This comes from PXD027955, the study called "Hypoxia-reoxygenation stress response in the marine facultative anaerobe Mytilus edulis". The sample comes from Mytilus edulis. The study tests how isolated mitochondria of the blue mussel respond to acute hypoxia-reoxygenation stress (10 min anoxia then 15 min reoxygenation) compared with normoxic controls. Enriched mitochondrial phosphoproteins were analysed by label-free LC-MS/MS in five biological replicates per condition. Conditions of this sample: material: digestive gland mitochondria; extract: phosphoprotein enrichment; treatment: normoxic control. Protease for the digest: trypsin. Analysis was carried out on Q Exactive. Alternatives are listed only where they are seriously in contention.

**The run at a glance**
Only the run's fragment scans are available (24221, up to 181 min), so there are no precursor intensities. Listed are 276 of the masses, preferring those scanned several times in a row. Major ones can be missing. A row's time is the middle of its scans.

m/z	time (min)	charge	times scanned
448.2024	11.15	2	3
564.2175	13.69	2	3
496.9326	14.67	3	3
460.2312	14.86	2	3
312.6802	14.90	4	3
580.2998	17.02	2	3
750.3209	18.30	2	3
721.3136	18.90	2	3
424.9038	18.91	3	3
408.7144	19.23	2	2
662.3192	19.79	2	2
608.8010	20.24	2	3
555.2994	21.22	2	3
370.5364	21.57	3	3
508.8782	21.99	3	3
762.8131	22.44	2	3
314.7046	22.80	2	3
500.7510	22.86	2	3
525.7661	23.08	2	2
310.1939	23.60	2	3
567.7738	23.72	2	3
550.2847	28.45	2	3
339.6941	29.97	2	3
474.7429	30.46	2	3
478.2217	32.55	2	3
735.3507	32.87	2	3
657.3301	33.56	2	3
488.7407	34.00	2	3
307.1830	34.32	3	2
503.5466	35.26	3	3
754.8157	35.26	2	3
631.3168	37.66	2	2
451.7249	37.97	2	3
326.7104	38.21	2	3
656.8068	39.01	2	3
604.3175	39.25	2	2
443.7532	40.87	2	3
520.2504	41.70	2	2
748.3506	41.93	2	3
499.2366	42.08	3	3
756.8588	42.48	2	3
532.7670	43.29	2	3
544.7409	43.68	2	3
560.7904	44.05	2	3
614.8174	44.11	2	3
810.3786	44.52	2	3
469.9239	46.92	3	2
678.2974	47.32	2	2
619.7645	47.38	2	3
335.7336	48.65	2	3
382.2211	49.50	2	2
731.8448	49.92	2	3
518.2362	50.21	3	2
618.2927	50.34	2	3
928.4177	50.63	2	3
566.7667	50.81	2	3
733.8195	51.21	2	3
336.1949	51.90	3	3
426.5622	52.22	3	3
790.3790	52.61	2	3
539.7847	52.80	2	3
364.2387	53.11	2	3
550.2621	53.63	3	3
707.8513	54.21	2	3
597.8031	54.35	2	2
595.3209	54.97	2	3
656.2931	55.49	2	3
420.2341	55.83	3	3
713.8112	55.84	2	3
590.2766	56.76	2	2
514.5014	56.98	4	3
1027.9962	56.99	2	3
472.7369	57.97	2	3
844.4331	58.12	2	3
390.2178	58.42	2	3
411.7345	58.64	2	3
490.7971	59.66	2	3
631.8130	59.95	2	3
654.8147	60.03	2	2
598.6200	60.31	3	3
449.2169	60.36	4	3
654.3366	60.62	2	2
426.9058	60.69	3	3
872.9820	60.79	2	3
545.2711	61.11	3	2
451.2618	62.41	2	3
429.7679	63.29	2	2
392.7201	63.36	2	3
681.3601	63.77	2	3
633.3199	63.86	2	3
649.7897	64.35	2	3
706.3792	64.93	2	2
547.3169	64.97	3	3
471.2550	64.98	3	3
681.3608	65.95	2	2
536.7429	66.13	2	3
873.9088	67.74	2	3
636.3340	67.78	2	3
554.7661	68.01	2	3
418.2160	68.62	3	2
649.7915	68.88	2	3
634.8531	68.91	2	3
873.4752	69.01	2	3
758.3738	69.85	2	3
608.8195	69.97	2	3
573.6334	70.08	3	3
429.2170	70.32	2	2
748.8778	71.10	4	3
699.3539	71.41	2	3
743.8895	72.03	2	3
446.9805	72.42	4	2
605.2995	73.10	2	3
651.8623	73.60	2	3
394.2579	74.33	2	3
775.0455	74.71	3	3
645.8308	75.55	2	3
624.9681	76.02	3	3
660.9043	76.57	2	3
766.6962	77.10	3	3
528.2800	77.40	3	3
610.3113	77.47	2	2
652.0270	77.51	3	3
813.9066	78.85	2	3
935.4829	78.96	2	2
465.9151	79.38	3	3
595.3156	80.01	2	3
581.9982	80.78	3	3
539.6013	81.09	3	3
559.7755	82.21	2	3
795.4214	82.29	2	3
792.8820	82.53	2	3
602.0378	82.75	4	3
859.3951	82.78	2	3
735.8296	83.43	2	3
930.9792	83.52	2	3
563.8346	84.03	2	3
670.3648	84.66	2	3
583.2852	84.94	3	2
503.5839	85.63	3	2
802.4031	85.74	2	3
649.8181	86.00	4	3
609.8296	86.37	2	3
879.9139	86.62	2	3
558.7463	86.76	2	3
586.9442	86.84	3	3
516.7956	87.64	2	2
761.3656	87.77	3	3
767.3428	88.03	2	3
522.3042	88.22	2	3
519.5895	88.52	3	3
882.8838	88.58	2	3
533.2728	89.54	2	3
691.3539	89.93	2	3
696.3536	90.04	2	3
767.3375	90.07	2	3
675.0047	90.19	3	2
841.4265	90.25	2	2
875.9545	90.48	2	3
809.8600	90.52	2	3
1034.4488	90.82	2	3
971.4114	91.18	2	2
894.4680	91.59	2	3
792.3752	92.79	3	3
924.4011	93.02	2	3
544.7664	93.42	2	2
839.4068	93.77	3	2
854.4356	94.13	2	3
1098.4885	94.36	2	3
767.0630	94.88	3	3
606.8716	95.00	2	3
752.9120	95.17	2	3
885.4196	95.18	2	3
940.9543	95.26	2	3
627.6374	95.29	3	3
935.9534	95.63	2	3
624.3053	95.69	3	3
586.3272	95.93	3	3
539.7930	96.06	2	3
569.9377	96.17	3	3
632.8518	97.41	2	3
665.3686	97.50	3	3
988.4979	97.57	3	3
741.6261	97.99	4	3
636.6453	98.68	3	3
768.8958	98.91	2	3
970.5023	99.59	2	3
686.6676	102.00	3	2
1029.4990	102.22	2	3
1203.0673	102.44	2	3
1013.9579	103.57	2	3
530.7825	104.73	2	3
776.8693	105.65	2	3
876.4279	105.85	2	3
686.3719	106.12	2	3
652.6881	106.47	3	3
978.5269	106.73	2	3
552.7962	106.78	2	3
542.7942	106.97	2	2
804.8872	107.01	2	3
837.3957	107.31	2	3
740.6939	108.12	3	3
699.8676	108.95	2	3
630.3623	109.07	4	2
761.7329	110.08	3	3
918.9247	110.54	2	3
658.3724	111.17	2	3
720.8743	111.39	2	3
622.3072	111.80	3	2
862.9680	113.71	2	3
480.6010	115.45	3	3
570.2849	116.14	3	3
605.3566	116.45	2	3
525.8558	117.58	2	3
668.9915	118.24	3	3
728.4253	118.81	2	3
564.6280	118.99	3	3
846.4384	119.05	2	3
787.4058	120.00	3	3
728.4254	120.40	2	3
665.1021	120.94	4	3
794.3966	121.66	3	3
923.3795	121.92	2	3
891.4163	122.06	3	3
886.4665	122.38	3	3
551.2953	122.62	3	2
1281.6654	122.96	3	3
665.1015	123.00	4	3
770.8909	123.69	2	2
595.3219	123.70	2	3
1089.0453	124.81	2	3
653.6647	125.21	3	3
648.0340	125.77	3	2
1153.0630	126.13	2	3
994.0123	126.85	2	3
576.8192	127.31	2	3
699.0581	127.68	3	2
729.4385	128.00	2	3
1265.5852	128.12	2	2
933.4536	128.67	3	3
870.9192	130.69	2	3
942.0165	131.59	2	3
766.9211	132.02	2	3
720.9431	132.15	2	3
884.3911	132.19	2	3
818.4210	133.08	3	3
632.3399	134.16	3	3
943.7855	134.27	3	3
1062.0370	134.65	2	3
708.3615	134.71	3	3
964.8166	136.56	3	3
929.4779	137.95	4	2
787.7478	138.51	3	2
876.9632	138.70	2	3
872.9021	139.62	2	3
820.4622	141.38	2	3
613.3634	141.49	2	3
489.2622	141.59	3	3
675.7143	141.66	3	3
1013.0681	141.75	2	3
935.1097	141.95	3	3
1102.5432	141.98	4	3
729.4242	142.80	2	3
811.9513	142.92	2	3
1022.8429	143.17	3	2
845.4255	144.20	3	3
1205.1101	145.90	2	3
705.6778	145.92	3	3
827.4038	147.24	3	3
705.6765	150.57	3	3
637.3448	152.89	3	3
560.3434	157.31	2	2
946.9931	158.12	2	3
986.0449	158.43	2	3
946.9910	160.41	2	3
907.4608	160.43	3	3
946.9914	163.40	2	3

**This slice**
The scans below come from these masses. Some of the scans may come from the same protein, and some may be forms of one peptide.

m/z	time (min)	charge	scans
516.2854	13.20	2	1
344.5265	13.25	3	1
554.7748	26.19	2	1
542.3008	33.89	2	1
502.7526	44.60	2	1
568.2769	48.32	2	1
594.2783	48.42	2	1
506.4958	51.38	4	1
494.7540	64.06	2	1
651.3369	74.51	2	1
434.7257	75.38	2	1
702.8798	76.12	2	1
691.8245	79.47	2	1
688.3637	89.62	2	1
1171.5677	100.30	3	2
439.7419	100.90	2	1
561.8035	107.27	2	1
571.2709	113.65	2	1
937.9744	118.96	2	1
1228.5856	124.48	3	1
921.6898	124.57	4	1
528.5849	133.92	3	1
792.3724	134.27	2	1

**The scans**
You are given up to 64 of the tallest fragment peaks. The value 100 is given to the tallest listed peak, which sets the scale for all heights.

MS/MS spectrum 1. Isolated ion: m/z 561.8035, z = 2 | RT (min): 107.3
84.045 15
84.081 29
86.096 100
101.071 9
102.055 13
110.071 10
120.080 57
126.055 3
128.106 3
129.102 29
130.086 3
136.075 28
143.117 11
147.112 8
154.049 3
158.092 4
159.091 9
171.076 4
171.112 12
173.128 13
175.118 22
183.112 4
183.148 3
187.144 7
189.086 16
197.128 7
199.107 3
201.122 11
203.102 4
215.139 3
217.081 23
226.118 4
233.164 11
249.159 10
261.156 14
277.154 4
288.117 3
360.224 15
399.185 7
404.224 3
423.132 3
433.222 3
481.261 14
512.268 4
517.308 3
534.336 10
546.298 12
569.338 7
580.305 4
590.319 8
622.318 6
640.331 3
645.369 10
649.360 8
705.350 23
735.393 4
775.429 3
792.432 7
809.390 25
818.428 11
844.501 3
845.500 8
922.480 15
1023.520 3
Peptide: VTLC[+57.0215]DFVIR
Posterior probability: 0.99
Alternatives: n/a
Explained peaks:
86.096  Imm-L/I
120.080  Imm-F
158.092  y1-17
173.128  a2
175.118  y1
183.112  b2-18
201.122  b2
360.224  FVI internal
423.132  C[+57.0215]DF internal
512.268  y8^2+
517.308  y4-17
534.336  y4
649.360  y5
809.390  y6
922.480  y7
1023.520  y8

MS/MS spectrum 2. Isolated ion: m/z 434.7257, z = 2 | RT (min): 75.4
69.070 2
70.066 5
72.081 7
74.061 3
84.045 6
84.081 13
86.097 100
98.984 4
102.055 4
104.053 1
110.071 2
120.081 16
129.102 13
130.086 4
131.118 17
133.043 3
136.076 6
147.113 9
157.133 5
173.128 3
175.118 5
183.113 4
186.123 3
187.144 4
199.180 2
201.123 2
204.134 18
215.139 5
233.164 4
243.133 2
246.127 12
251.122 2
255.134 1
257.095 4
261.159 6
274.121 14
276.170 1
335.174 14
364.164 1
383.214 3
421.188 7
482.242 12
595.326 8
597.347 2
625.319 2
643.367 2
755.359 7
Peptide: LC[+57.0215]IFMGK
Posterior probability: 0.99
Alternatives: n/a
Explained peaks:
84.081  Imm-K-17
86.097  Imm-L/I
104.053  Imm-M
120.081  Imm-F
129.102  y1-18
130.086  y1-17
133.043  Imm-C(cam)
147.113  y1
186.123  y2-18
204.134  y2
233.164  IF-28 internal
246.127  a2
261.159  IF internal
274.121  b2
335.174  y3
421.188  C[+57.0215]IF internal
482.242  y4
595.326  y5
755.359  y6

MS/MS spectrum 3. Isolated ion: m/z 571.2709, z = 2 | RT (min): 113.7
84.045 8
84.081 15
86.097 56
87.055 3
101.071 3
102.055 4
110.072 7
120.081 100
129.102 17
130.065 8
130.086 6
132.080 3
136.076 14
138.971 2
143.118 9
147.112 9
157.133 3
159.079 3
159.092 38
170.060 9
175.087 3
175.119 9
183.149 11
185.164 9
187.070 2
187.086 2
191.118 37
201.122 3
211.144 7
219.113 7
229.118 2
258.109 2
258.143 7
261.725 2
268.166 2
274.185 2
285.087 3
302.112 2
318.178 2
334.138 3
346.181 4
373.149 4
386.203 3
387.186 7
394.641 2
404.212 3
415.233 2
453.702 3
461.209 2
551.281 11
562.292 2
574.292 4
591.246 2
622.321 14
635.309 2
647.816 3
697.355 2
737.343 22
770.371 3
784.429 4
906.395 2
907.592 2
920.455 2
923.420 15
Peptide: AFWDAFQEK
Posterior probability: 0.99
Alternatives: n/a
Explained peaks:
84.045  Imm-E-18
84.081  Imm-K-17
101.071  Imm-Q
102.055  Imm-E
120.081  Imm-F
129.102  y1-18
130.086  y1-17
147.112  y1
159.092  Imm-W
187.070  DA internal
191.118  a2
219.113  b2
258.109  QE internal
258.143  y2-18
302.112  WD internal
334.138  DAF internal
373.149  WDA internal
386.203  y3-18
387.186  b3-18
404.212  y3
453.702  y7-17^2+
551.281  y4
591.246  b5
622.321  y5
737.343  y6
906.395  y7-17
923.420  y7
Probably mixed in: IKPLLVNFPILDGNR [z=3] - y1 175.119, y3 346.181, y4 461.209, y5 574.292, y7 784.429

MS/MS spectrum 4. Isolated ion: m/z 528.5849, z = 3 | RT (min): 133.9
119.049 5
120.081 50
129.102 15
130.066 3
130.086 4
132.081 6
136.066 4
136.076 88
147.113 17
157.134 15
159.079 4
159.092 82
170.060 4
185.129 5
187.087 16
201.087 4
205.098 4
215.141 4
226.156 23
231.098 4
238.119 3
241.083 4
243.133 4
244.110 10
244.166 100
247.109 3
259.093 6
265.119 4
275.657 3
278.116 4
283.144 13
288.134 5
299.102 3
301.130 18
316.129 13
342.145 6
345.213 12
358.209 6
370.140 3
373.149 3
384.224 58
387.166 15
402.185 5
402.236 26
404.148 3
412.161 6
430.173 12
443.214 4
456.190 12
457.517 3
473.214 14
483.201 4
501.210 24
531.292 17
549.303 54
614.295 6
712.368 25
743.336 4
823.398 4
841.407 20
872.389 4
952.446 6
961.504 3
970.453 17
Peptide: GGWEAIEEYFGTPK
Posterior probability: 0.99
Alternatives: n/a
Explained peaks:
120.081  Imm-F
129.102  y1-18
130.086  y1-17
136.076  Imm-Y
147.113  y1
157.134  AI-28 internal
159.079  GT internal
159.092  Imm-W
185.129  AI internal
201.087  EA internal
205.098  FG internal
215.141  IE-28 internal
226.156  y2-18
231.098  EE-28 internal
241.083  EE-18 internal
243.133  IE internal
244.110  GW internal
244.166  y2
259.093  EE internal
288.134  WE-28 internal
301.130  b3
316.129  WE internal
345.213  y3
373.149  GWE internal
384.224  y4-18
387.166  WEA internal
402.236  y4
412.161  b4-18
430.173  b4
443.214  EAIE internal
473.214  a5
483.201  b5-18
501.210  b5
531.292  y5-18
549.303  y5
614.295  b6
712.368  y6
743.336  b7
823.398  y7-18
841.407  y7
952.446  y8-18
970.453  y8

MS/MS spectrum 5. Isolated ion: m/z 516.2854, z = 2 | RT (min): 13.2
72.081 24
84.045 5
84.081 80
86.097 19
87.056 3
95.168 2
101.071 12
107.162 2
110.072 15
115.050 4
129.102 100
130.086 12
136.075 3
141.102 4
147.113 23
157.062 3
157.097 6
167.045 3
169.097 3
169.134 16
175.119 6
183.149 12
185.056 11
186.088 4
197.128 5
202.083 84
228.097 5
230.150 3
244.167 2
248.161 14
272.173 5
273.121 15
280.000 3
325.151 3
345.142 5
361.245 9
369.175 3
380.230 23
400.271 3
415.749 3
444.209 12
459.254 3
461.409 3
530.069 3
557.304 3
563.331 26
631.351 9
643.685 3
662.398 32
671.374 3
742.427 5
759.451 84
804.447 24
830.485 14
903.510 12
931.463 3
Peptide: SNAPVYRPK
Posterior probability: 0.99
Alternatives: n/a
Explained peaks:
72.081  Imm-V
84.081  Imm-K-17
87.056  Imm-N
129.102  y1-18
130.086  y1-17
136.075  Imm-Y
141.102  AP-28 internal
147.113  y1
169.097  AP internal
169.134  PV-28 internal
185.056  b2-17
186.088  NA internal
197.128  PV internal
202.083  b2
244.167  y2
273.121  b3
380.230  y6^2+
400.271  y3
415.749  y7^2+
563.331  y4
662.398  y5
742.427  y6-17
759.451  y6
830.485  y7

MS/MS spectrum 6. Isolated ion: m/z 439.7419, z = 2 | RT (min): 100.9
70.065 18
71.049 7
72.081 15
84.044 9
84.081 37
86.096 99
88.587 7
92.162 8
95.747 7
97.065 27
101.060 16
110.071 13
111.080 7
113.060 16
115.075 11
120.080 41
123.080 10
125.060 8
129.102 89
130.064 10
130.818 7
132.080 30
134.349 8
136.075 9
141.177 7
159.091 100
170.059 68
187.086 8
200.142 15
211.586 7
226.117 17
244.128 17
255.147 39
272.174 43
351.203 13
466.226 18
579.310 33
Peptide: WLIDKGF
Posterior probability: 0.90
Alternatives: n/a
Explained peaks:
84.081  Imm-K-17
86.096  Imm-L/I
120.080  Imm-F
159.091  Imm-W
272.174  a2
351.203  y3
466.226  y4
579.310  y5

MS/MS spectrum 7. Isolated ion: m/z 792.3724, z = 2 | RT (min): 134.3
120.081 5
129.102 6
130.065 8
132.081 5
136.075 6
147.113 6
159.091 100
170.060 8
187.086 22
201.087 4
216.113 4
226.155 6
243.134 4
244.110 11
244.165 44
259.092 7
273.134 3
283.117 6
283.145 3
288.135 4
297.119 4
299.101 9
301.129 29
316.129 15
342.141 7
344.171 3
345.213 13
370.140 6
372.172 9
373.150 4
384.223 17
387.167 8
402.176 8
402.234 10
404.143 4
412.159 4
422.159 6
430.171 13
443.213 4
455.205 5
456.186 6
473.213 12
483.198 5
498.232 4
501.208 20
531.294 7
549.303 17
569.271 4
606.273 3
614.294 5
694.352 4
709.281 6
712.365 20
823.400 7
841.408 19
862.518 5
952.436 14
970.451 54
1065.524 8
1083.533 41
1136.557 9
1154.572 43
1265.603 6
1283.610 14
The same neutral mass as scan 4, in a different charge state and at about the same time. Recurring here: that scan's y1, y2, y3, y4, y5, y6, y7 and y8.
Peptide: GGWEAIEEYFGTPK
Posterior probability: 0.99
Alternatives: n/a
Explained peaks:
120.081  Imm-F
129.102  y1-18
136.075  Imm-Y
147.113  y1
159.091  Imm-W
201.087  EA internal
216.113  GW-28 internal
226.155  y2-18
243.134  IE internal
244.110  GW internal
244.165  y2
259.092  EE internal
273.134  a3
283.117  b3-18
288.135  WE-28 internal
301.129  b3
316.129  WE internal
345.213  y3
373.150  GWE internal
384.223  y4-18
387.167  WEA internal
402.176  a4
402.234  y4
412.159  b4-18
430.171  b4
443.213  EAIE internal
473.213  a5
483.198  b5-18
501.208  b5
531.294  y5-18
549.303  y5
569.271  y10-17^2+
614.294  b6
694.352  y6-18
712.365  y6
823.400  y7-18
841.408  y7
952.436  y8-18
970.451  y8
1065.524  y9-18
1083.533  y9
1136.557  y10-18
1154.572  y10
1265.603  y11-18
1283.610  y11

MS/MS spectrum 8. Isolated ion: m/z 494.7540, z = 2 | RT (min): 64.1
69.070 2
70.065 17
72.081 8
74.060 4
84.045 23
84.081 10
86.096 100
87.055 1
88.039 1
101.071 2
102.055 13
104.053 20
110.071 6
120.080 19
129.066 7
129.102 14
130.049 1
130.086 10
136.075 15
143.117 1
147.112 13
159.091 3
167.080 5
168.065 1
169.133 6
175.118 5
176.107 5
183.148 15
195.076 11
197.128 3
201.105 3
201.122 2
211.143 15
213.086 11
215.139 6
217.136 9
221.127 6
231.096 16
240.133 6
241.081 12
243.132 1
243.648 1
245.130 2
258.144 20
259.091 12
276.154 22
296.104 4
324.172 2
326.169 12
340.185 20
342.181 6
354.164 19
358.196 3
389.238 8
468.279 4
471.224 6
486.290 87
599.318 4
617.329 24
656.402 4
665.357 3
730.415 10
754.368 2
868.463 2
Peptide: EEIMPLEK
Posterior probability: 0.99
Alternatives: n/a
Explained peaks:
70.065  Imm-P
84.045  Imm-E-18
84.081  Imm-K-17
86.096  Imm-L/I
102.055  a1
104.053  Imm-M
129.102  y1-18
130.086  y1-17
147.112  y1
183.148  PL-28 internal
211.143  PL internal
215.139  EI-28 internal
217.136  IM-28 internal
231.096  a2
241.081  b2-18
243.132  EI internal
243.648  y4^2+
245.130  IM internal
258.144  y2-18
259.091  b2
276.154  y2
340.185  PLE internal
342.181  IMP internal
354.164  b3-18
389.238  y3
468.279  y4-18
471.224  EIMP internal
486.290  y4
599.318  y5-18
617.329  y5
730.415  y6

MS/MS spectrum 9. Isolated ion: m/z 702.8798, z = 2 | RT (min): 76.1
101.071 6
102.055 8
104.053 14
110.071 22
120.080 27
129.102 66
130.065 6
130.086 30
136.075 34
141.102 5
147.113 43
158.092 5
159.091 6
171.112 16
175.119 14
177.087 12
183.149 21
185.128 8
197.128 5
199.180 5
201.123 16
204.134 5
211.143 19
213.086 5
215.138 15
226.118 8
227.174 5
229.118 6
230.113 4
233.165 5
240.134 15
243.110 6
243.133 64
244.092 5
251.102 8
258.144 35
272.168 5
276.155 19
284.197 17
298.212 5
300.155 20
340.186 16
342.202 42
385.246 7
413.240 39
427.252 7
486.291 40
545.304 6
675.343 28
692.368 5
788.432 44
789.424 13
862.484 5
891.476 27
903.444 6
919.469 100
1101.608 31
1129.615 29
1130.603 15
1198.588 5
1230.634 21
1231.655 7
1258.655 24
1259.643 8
Against scan 8, the neutral mass is about 416.25 Da heavier. Recurring here: scan 8's y1, y2 and y4. Shifted by that mass: that scan's b2 to 675.343 (b5 here).
Peptide: FIREEIMPLEK
Posterior probability: 0.99
Alternatives: n/a
Explained peaks:
102.055  Imm-E
104.053  Imm-M
120.080  Imm-F
129.102  y1-18
130.086  y1-17
147.113  y1
233.165  a2
258.144  y2-18
276.155  y2
340.186  PLE internal
486.291  y4
675.343  b5
788.432  b6
891.476  a7
919.469  b7
1101.608  a9
1129.615  b9
1258.655  b10

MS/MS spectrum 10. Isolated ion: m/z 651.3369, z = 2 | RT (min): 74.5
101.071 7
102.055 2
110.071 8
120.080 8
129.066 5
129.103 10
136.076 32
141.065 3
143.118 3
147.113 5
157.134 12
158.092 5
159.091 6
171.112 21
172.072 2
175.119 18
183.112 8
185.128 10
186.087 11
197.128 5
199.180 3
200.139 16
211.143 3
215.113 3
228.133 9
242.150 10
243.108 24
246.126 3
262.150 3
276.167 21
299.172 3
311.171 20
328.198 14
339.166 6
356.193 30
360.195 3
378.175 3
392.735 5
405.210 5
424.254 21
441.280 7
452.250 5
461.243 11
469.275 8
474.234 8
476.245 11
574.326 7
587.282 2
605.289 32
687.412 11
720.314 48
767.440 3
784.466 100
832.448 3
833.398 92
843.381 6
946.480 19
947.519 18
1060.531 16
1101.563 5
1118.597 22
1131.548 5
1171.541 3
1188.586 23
Peptide: IGANIIDEAETR
Posterior probability: 0.99
Alternatives: n/a
Explained peaks:
101.071  GA-28 internal
102.055  Imm-E
129.066  GA internal
143.118  a2
158.092  y1-17
171.112  b2
175.119  y1
186.087  AN internal
200.139  NI-28 internal
228.133  NI internal
242.150  b3
243.108  GAN internal
276.167  y2
299.172  ANI internal
328.198  a4
339.166  b4-17
356.193  b4
405.210  y3
441.280  a5
452.250  b5-17
469.275  b5
476.245  y4
587.282  y5-18
605.289  y5
720.314  y6
833.398  y7
946.480  y8
1060.531  y9
1131.548  y10
1171.541  y11-17
1188.586  y11

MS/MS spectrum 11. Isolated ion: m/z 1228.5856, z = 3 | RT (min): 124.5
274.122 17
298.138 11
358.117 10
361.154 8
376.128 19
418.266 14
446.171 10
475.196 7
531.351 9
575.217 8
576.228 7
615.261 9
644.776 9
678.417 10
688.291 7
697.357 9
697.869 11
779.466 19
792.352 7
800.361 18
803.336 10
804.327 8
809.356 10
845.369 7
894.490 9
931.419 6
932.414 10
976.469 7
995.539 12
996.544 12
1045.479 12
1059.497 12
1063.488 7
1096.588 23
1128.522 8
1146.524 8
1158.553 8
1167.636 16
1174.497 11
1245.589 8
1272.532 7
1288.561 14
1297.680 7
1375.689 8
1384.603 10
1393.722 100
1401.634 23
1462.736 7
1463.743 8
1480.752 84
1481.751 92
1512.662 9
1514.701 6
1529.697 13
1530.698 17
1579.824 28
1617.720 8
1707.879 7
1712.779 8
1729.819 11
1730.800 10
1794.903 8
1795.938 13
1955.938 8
Peptide: C[+57.0215]IGDELDKNENIQSLC[+57.0215]SQVSPEATTDTFLTVAK
Posterior probability: 0.99
Alternatives: n/a
Explained peaks:
274.122  b2
298.138  PEA internal
358.117  C[+57.0215]SQ-18 internal
361.154  SLC[+57.0215] internal
376.128  C[+57.0215]SQ internal
418.266  y4
446.171  b4
475.196  C[+57.0215]SQV internal
531.351  y5
575.217  b5
615.261  PEATTD internal
644.776  b11^2+
678.417  y6
688.291  b6
697.357  y13^2+
779.466  y7
800.361  b14-17^2+
894.490  y8
931.419  b8
995.539  y9
996.544  y9 isotope
1096.588  y10
1167.636  y11
1174.497  b10
1288.561  b11
1384.603  b12-17
1393.722  y13
1401.634  b12
1462.736  y14-18
1463.743  y14-17
1480.752  y14
1481.751  y14 isotope
1512.662  b13-17
1529.697  b13
1530.698  b13 isotope
1579.824  y15
1707.879  y16
1712.779  b15-17
1729.819  b15
1794.903  y17

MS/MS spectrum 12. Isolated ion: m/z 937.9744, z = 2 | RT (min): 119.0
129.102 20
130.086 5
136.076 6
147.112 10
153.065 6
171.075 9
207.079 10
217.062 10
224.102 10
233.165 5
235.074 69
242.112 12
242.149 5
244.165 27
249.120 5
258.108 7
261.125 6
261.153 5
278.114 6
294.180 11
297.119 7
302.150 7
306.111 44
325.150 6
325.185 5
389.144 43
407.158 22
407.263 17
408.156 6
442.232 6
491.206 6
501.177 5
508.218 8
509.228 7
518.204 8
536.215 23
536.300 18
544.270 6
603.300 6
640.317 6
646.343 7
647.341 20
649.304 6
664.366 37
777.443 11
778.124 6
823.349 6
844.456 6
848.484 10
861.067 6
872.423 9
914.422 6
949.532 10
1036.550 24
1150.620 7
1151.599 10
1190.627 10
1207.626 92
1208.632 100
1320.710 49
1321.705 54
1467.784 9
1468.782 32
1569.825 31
Peptide: no reliable match
Seems to contain ions of: M[+15.9949]SATFIGNSTAIQELFK [z=2] - y1 147.112, b2 235.074, y2 294.180, b3 306.111, b4 407.158, y3 407.263, y5 664.366, y7 848.484, y8 949.532, y11 1207.626, y12 1320.710, y13 1467.784

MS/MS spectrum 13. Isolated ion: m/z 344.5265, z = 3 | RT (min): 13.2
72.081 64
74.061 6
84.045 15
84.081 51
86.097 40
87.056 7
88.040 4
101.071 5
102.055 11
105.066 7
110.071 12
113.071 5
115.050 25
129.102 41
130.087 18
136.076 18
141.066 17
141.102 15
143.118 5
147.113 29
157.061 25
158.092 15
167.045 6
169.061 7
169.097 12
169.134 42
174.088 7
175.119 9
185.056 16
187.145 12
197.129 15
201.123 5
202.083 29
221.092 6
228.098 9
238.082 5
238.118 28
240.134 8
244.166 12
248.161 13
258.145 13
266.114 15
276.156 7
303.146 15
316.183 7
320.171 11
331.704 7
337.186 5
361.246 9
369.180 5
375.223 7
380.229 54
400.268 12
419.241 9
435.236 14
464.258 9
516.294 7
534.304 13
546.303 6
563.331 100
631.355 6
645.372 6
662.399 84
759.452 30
The same neutral mass as scan 5, in a different charge state and at about the same time. The peaks in common include scan 5's b2, y1, y2, y3, y4, y5, y6 and y6^2+.
Peptide: SNAPVYRPK
Posterior probability: 0.99
Alternatives: n/a
Explained peaks:
72.081  Imm-V
74.061  y1^2+
84.081  Imm-K-17
87.056  Imm-N
129.102  y1-18
130.087  y1-17
136.076  Imm-Y
141.102  AP-28 internal
147.113  y1
169.097  AP internal
169.134  PV-28 internal
174.088  a2
185.056  b2-17
197.129  PV internal
202.083  b2
244.166  y2
320.171  YR internal
331.704  y5^2+
380.229  y6^2+
400.268  y3
419.241  VYR internal
464.258  y8-17^2+
516.294  PVYR internal
546.303  y4-17
563.331  y4
645.372  y5-17
662.399  y5
759.452  y6

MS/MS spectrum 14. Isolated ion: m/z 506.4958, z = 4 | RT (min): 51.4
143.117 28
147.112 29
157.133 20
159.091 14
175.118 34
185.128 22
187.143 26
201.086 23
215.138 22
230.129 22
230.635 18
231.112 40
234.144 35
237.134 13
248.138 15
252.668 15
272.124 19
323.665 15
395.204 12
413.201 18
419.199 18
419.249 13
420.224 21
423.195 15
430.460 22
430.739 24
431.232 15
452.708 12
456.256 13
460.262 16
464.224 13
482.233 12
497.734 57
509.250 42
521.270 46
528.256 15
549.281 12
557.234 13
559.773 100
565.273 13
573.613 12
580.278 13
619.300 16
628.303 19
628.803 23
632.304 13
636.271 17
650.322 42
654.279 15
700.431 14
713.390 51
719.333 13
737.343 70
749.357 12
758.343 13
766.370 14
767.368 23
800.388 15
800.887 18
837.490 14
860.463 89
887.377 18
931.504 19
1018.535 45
Peptide: no peptide assigned

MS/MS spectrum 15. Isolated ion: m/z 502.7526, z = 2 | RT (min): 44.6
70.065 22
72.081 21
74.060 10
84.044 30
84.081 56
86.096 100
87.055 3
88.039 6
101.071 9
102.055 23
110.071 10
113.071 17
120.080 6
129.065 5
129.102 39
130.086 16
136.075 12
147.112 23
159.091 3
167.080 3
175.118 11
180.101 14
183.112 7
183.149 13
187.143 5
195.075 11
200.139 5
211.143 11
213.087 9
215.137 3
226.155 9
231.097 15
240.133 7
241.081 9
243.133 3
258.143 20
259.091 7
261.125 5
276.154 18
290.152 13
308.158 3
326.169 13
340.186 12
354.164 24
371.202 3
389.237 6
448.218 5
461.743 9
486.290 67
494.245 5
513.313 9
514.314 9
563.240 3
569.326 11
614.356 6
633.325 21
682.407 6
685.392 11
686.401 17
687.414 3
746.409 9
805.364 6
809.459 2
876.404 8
Compared with scan 8, the neutral mass is about 16.00 Da heavier. The peaks in common include scan 8's b2, y1, y2, y3 and y4. Moved by the same mass: scan 8's y5 to 633.325, y6 to 746.409.
Peptide: EEIM[+15.9949]PLEK
Posterior probability: 0.99
Alternatives: n/a
Explained peaks:
70.065  Imm-P
84.044  Imm-E-18
84.081  Imm-K-17
86.096  Imm-L/I
102.055  a1
129.102  y1-18
130.086  y1-17
147.112  y1
183.149  PL-28 internal
211.143  PL internal
215.137  EI-28 internal
231.097  a2
241.081  b2-18
243.133  EI internal
258.143  y2-18
259.091  b2
261.125  IM[+15.9949] internal
276.154  y2
308.158  y5-18^2+
340.186  PLE internal
354.164  b3-18
389.237  y3
486.290  y4
569.326  y5-64
633.325  y5
682.407  y6-64
746.409  y6

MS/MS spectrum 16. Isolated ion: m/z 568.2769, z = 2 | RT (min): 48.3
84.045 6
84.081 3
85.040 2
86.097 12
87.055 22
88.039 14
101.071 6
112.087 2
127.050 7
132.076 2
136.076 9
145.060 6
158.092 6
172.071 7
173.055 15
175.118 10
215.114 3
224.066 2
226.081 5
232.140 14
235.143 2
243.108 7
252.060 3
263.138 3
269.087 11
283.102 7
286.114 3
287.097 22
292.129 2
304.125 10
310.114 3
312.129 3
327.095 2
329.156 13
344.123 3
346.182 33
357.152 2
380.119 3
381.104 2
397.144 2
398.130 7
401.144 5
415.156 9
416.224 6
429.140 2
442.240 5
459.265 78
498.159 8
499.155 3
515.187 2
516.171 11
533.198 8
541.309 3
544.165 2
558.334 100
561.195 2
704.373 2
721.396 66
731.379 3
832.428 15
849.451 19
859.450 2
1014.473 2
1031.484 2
Peptide: DGNQYVINGR
Posterior probability: 0.99
Alternatives: n/a
Explained peaks:
84.045  Imm-Q-17
86.097  Imm-L/I
87.055  Imm-N
88.039  a1
101.071  Imm-Q
112.087  Imm-R-17
136.076  Imm-Y
145.060  a2
158.092  y1-17
172.071  GN internal
173.055  b2
175.118  y1
215.114  y2-17
232.140  y2
235.143  YV-28 internal
243.108  NQ internal
263.138  YV internal
269.087  b3-18
287.097  b3
292.129  QY internal
329.156  y3-17
346.182  y3
397.144  b4-18
398.130  b4-17
415.156  b4
442.240  y4-17
459.265  y4
541.309  y5-17
558.334  y5
561.195  b5-17
704.373  y6-17
721.396  y6
832.428  y7-17
849.451  y7

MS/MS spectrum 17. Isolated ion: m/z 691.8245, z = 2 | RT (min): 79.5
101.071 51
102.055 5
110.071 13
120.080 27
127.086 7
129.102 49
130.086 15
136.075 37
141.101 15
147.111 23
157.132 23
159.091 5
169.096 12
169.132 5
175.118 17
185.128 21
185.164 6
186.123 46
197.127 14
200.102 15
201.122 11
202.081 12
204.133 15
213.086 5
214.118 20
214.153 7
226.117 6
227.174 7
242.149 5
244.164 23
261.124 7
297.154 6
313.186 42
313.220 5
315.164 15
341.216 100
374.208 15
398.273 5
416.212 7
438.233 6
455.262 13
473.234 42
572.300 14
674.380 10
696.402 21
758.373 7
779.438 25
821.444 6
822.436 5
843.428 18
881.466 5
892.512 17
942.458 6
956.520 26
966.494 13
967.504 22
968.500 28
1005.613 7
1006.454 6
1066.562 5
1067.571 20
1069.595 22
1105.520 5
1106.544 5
Peptide: NVYTM[+15.9949]WVGPDGK
Posterior probability: 0.99
Alternatives: n/a
Explained peaks:
129.102  y1-18
130.086  y1-17
136.075  Imm-Y
147.111  y1
159.091  Imm-W
186.123  a2
204.133  y2
214.118  b2
416.212  y4
473.234  y5
572.300  y6
758.373  y7
942.458  y9-64
1006.454  y9
1105.520  y10-64
Probably mixed in: LAQLLM[+15.9949]LQNPPK [z=2] - b2 185.128, y2 244.164, b3 313.186, y3 341.216, y4 455.262, y6 696.402, y8 956.520, y9 1069.595

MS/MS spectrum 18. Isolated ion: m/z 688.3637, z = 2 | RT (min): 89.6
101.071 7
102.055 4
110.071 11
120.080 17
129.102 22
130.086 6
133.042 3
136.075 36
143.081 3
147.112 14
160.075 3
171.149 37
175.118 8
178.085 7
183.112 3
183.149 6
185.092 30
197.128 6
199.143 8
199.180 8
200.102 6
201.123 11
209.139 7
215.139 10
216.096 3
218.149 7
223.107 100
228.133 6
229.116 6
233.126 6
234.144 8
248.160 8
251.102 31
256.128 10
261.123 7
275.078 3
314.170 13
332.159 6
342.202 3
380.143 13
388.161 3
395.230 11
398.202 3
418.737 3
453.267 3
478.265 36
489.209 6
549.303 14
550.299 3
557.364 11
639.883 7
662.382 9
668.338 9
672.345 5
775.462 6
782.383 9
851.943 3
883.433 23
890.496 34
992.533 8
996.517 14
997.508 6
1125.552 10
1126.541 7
Peptide: [+42.0106]-AAAQGTYNPLLSK
Posterior probability: 0.99
Alternatives: n/a
Explained peaks:
101.071  Imm-Q
129.102  y1-18
130.086  y1-17
136.075  Imm-Y
147.112  y1
185.092  b2
228.133  a3
234.144  y2
256.128  b3
557.364  y5
992.533  y9
1125.552  b11-17
Probably mixed in: SYEITNC[+57.0215]LFTK [z=2] - y2 248.160, b2 251.102, b3 380.143, y3 395.230, y5 668.338, y6 782.383, y7 883.433, y8 996.517

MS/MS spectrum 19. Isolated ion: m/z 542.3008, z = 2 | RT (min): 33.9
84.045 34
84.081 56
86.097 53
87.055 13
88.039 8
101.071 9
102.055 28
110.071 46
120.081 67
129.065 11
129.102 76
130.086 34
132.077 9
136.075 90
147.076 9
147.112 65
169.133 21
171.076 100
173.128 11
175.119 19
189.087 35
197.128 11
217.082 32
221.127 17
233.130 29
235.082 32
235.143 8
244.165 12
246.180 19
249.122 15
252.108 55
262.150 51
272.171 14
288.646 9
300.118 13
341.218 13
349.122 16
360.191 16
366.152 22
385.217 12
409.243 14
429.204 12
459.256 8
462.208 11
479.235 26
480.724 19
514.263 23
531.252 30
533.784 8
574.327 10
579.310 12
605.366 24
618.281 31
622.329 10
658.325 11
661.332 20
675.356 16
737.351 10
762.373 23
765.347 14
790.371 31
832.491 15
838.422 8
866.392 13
Peptide: NHNLPVYVK
Posterior probability: 0.99
Alternatives: n/a
Explained peaks:
84.081  Imm-K-17
86.097  Imm-L/I
87.055  a1
110.071  Imm-H
129.102  y1-18
130.086  y1-17
136.075  Imm-Y
147.112  y1
235.082  b2-17
246.180  y2
252.108  b2
288.646  b5^2+
349.122  b3-17
360.191  PVY internal
366.152  b3
409.243  y3
459.256  PVYV internal
462.208  b4-17
479.235  b4
533.784  p-17^2+
605.366  y5
658.325  b6-17
675.356  b6
832.491  y7
838.422  b7

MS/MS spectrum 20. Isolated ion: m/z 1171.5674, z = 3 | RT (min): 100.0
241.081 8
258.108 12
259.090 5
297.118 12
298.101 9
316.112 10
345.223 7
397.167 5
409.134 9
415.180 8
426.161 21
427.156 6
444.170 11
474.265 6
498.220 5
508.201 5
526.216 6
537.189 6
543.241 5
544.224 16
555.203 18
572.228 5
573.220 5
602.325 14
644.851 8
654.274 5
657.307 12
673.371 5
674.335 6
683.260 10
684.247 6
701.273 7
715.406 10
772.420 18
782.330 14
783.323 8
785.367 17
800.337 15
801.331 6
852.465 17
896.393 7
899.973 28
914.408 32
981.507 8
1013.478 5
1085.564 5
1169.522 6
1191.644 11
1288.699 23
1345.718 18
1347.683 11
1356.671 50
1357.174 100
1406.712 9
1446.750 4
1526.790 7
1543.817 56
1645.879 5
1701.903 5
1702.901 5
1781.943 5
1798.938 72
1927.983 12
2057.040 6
Peptide: EQGEEQVPSTEELQEPGTPTGPPLEHIQEIGR at M+1
Posterior probability: 0.75
Alternatives: EQGEEQVPSTEELQ[+0.9840]EPGTPTGPPLEHIQEIGR (0.10)
The extra dalton could be deamidation or an isotope peak.
Explained peaks, assuming the first:
241.081  b2-17
258.108  b2
259.090  EE internal
297.118  b3-18
298.101  b3-17
316.112  GEE internal
345.223  y3
415.180  PSTE internal
426.161  b4-18
444.170  b4
474.265  y4
544.224  PSTEE internal
555.203  b5-18
602.325  y5
644.851  y11^2+
657.307  PSTEEL internal
683.260  b6-18
684.247  b6-17
701.273  b6
715.406  y6
782.330  b7-18
800.337  b7
852.465  y7
899.973  y17^2+
981.507  y8
1191.644  y10
1288.699  y11
1345.718  y12
1356.671  y25^2+
1357.174  y25^2+ isotope
1526.790  y14-17
1543.817  y14
1798.938  y17
1927.983  y18

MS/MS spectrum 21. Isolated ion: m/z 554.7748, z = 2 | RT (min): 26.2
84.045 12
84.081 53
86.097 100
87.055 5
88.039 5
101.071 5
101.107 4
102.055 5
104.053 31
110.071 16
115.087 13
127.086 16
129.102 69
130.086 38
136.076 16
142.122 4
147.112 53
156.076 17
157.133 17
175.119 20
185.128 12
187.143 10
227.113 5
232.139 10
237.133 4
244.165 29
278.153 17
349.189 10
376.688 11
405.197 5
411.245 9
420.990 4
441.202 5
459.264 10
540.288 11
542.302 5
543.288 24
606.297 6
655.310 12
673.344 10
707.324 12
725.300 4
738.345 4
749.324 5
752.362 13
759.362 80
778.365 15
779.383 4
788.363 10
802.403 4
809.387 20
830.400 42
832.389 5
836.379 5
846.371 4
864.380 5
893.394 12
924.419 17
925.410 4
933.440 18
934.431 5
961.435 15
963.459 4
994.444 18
Peptide: IADGPDEVHR
Posterior probability: 0.99
Alternatives: n/a
Explained peaks:
84.045  Imm-E-18
86.097  Imm-L/I
88.039  Imm-D
102.055  Imm-E
110.071  Imm-H
157.133  a2
175.119  y1
185.128  b2
376.688  y6^2+
405.197  y7^2+
411.245  y3
540.288  y4
655.310  y5
752.362  y6
809.387  y7
924.419  y8
934.431  b9

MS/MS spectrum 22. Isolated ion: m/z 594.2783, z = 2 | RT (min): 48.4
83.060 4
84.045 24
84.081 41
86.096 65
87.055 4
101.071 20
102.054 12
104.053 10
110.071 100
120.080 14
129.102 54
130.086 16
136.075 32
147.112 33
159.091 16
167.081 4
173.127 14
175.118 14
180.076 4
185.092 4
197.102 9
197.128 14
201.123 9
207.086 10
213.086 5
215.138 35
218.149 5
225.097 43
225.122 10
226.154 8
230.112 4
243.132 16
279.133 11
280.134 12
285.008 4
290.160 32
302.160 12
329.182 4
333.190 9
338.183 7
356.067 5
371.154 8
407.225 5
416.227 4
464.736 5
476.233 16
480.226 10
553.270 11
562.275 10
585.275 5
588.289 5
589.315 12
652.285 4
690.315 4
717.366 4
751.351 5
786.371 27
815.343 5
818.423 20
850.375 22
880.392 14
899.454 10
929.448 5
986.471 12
Peptide: HSLPSADM[+15.9949]WK
Posterior probability: 0.99
Alternatives: n/a
Explained peaks:
84.081  Imm-K-17
86.096  Imm-L/I
104.053  Imm-M
110.071  Imm-H
129.102  y1-18
130.086  y1-17
147.112  y1
159.091  Imm-W
197.102  a2
207.086  b2-18
225.097  b2
333.190  y2
338.183  b3
371.154  PSAD internal
416.227  y3-64
480.226  y3
562.275  p-64^2+
585.275  p-18^2+
690.315  b7-18
786.371  y7-64
850.375  y7
899.454  y8-64

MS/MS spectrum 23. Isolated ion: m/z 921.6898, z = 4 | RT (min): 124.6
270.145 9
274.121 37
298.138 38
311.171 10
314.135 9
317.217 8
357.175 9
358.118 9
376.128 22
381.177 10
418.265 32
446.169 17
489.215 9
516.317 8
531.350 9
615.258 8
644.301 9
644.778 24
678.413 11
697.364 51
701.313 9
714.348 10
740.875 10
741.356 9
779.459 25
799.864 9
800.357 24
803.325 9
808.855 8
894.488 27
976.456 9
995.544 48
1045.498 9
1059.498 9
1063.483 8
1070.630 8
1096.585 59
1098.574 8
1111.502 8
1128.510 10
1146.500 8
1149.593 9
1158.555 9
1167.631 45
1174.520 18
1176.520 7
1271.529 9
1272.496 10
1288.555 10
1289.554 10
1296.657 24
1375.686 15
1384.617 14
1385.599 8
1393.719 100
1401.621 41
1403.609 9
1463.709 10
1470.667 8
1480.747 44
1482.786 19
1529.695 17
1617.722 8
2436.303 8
Same neutral mass as scan 11, in a different charge state and at about the same time. The peaks in common include scan 11's y7, y8, y9, y10, y11, y13, y13^2+ and y14.
Peptide: C[+57.0215]IGDELDKNENIQSLC[+57.0215]SQVSPEATTDTFLTVAK
Posterior probability: 0.99
Alternatives: n/a
Explained peaks:
274.121  b2
298.138  PEA internal
314.135  SPE internal
317.217  y3
357.175  ENI internal
358.118  C[+57.0215]SQ-18 internal
376.128  C[+57.0215]SQ internal
418.265  y4
446.169  b4
489.215  QSLC[+57.0215] internal
531.350  y5
615.258  PEATTD internal
644.778  b11^2+
678.413  y6
697.364  y13^2+
701.313  b12^2+
740.875  y14^2+
779.459  y7
799.864  b14-18^2+
800.357  b14-17^2+
803.325  b7
808.855  b14^2+
894.488  y8
995.544  y9
1096.585  y10
1146.500  a10
1149.593  y11-18
1167.631  y11
1174.520  b10
1271.529  b11-17
1288.555  b11
1289.554  b11 isotope
1296.657  y12
1375.686  y13-18
1384.617  b12-17
1393.719  y13
1401.621  b12
1463.709  y14-17
1480.747  y14
1529.695  b13

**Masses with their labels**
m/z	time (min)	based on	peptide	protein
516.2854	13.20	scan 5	SNAPVYRPK	Choline dehydrogenase (A0A8S3VEU1)
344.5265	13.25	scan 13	SNAPVYRPK	Choline dehydrogenase (A0A8S3VEU1)
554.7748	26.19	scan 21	IADGPDEVHR	ACAD10 (A0A8S3RDY9)
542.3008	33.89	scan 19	NHNLPVYVK	Large ribosomal subunit protein mL49 (A0A8S3UYR2)
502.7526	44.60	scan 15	EEIM[+15.9949]PLEK	ACAD10 (A0A8S3RDY9)
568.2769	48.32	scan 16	DGNQYVINGR	ACAD10 (A0A8S3RDY9)
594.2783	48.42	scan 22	HSLPSADM[+15.9949]WK	ACAD10 (A0A8S3RDY9)
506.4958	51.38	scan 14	unlabelled	-
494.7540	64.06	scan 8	EEIMPLEK	ACAD10 (A0A8S3RDY9)
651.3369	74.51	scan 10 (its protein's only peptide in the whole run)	IGANIIDEAETR	LRAT domain-containing protein (A0A8S3VFD9) (rests on one peptide)
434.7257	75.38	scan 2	LC[+57.0215]IFMGK	ACAD10 (A0A8S3RDY9)
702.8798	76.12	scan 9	FIREEIMPLEK	ACAD10 (A0A8S3RDY9)
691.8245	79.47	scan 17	NVYTM[+15.9949]WVGPDGK	Cathepsin L1,Cysteine proteinase 3 (A0A8S3VG42)
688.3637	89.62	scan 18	[+42.0106]-AAAQGTYNPLLSK	BAX (A0A8S3Q714)
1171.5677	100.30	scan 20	EQGEEQVPSTEELQEPGTPTGPPLEHIQEIGR at M+1 (uncertain)	BAX (A0A8S3Q714)
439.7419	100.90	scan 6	WLIDKGF	Large ribosomal subunit protein mL49 (A0A8S3UYR2)
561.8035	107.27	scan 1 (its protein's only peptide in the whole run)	VTLC[+57.0215]DFVIR	inx (rests on one peptide)
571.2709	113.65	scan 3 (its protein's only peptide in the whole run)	AFWDAFQEK	T-complex protein 11 X-linked protein 1 (A0A8S3VCE6) (rests on one peptide)
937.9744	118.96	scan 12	unlabelled	-
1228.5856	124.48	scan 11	C[+57.0215]IGDELDKNENIQSLC[+57.0215]SQVSPEATTDTFLTVAK	BAX (A0A8S3Q714)
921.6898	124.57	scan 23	C[+57.0215]IGDELDKNENIQSLC[+57.0215]SQVSPEATTDTFLTVAK	BAX (A0A8S3Q714)
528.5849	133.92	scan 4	GGWEAIEEYFGTPK	BAX (A0A8S3Q714)
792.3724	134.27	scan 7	GGWEAIEEYFGTPK	BAX (A0A8S3Q714)

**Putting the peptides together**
- Scans 2, 8, 9, 15, 16, 21 and 22: 6 peptides of ACAD10 (MEDL_20505, A0A8S3RDY9). These scans cover residues 114-124, 129-138, 251-260, 274-280 and 458-467 of its 483 residues.
- Scans 4, 7, 11, 18, 20 and 23: 4 peptides of BAX (MEDL_7787, A0A8S3Q714). These scans cover residues 2-14, 48-79, 83-115 and 172-185 of its 209 residues.
- Scans 6 and 19: 2 peptides of Large ribosomal subunit protein mL49 (MEDL_61967, A0A8S3UYR2). These scans cover residues 108-116 and 181-187 of its 187 residues.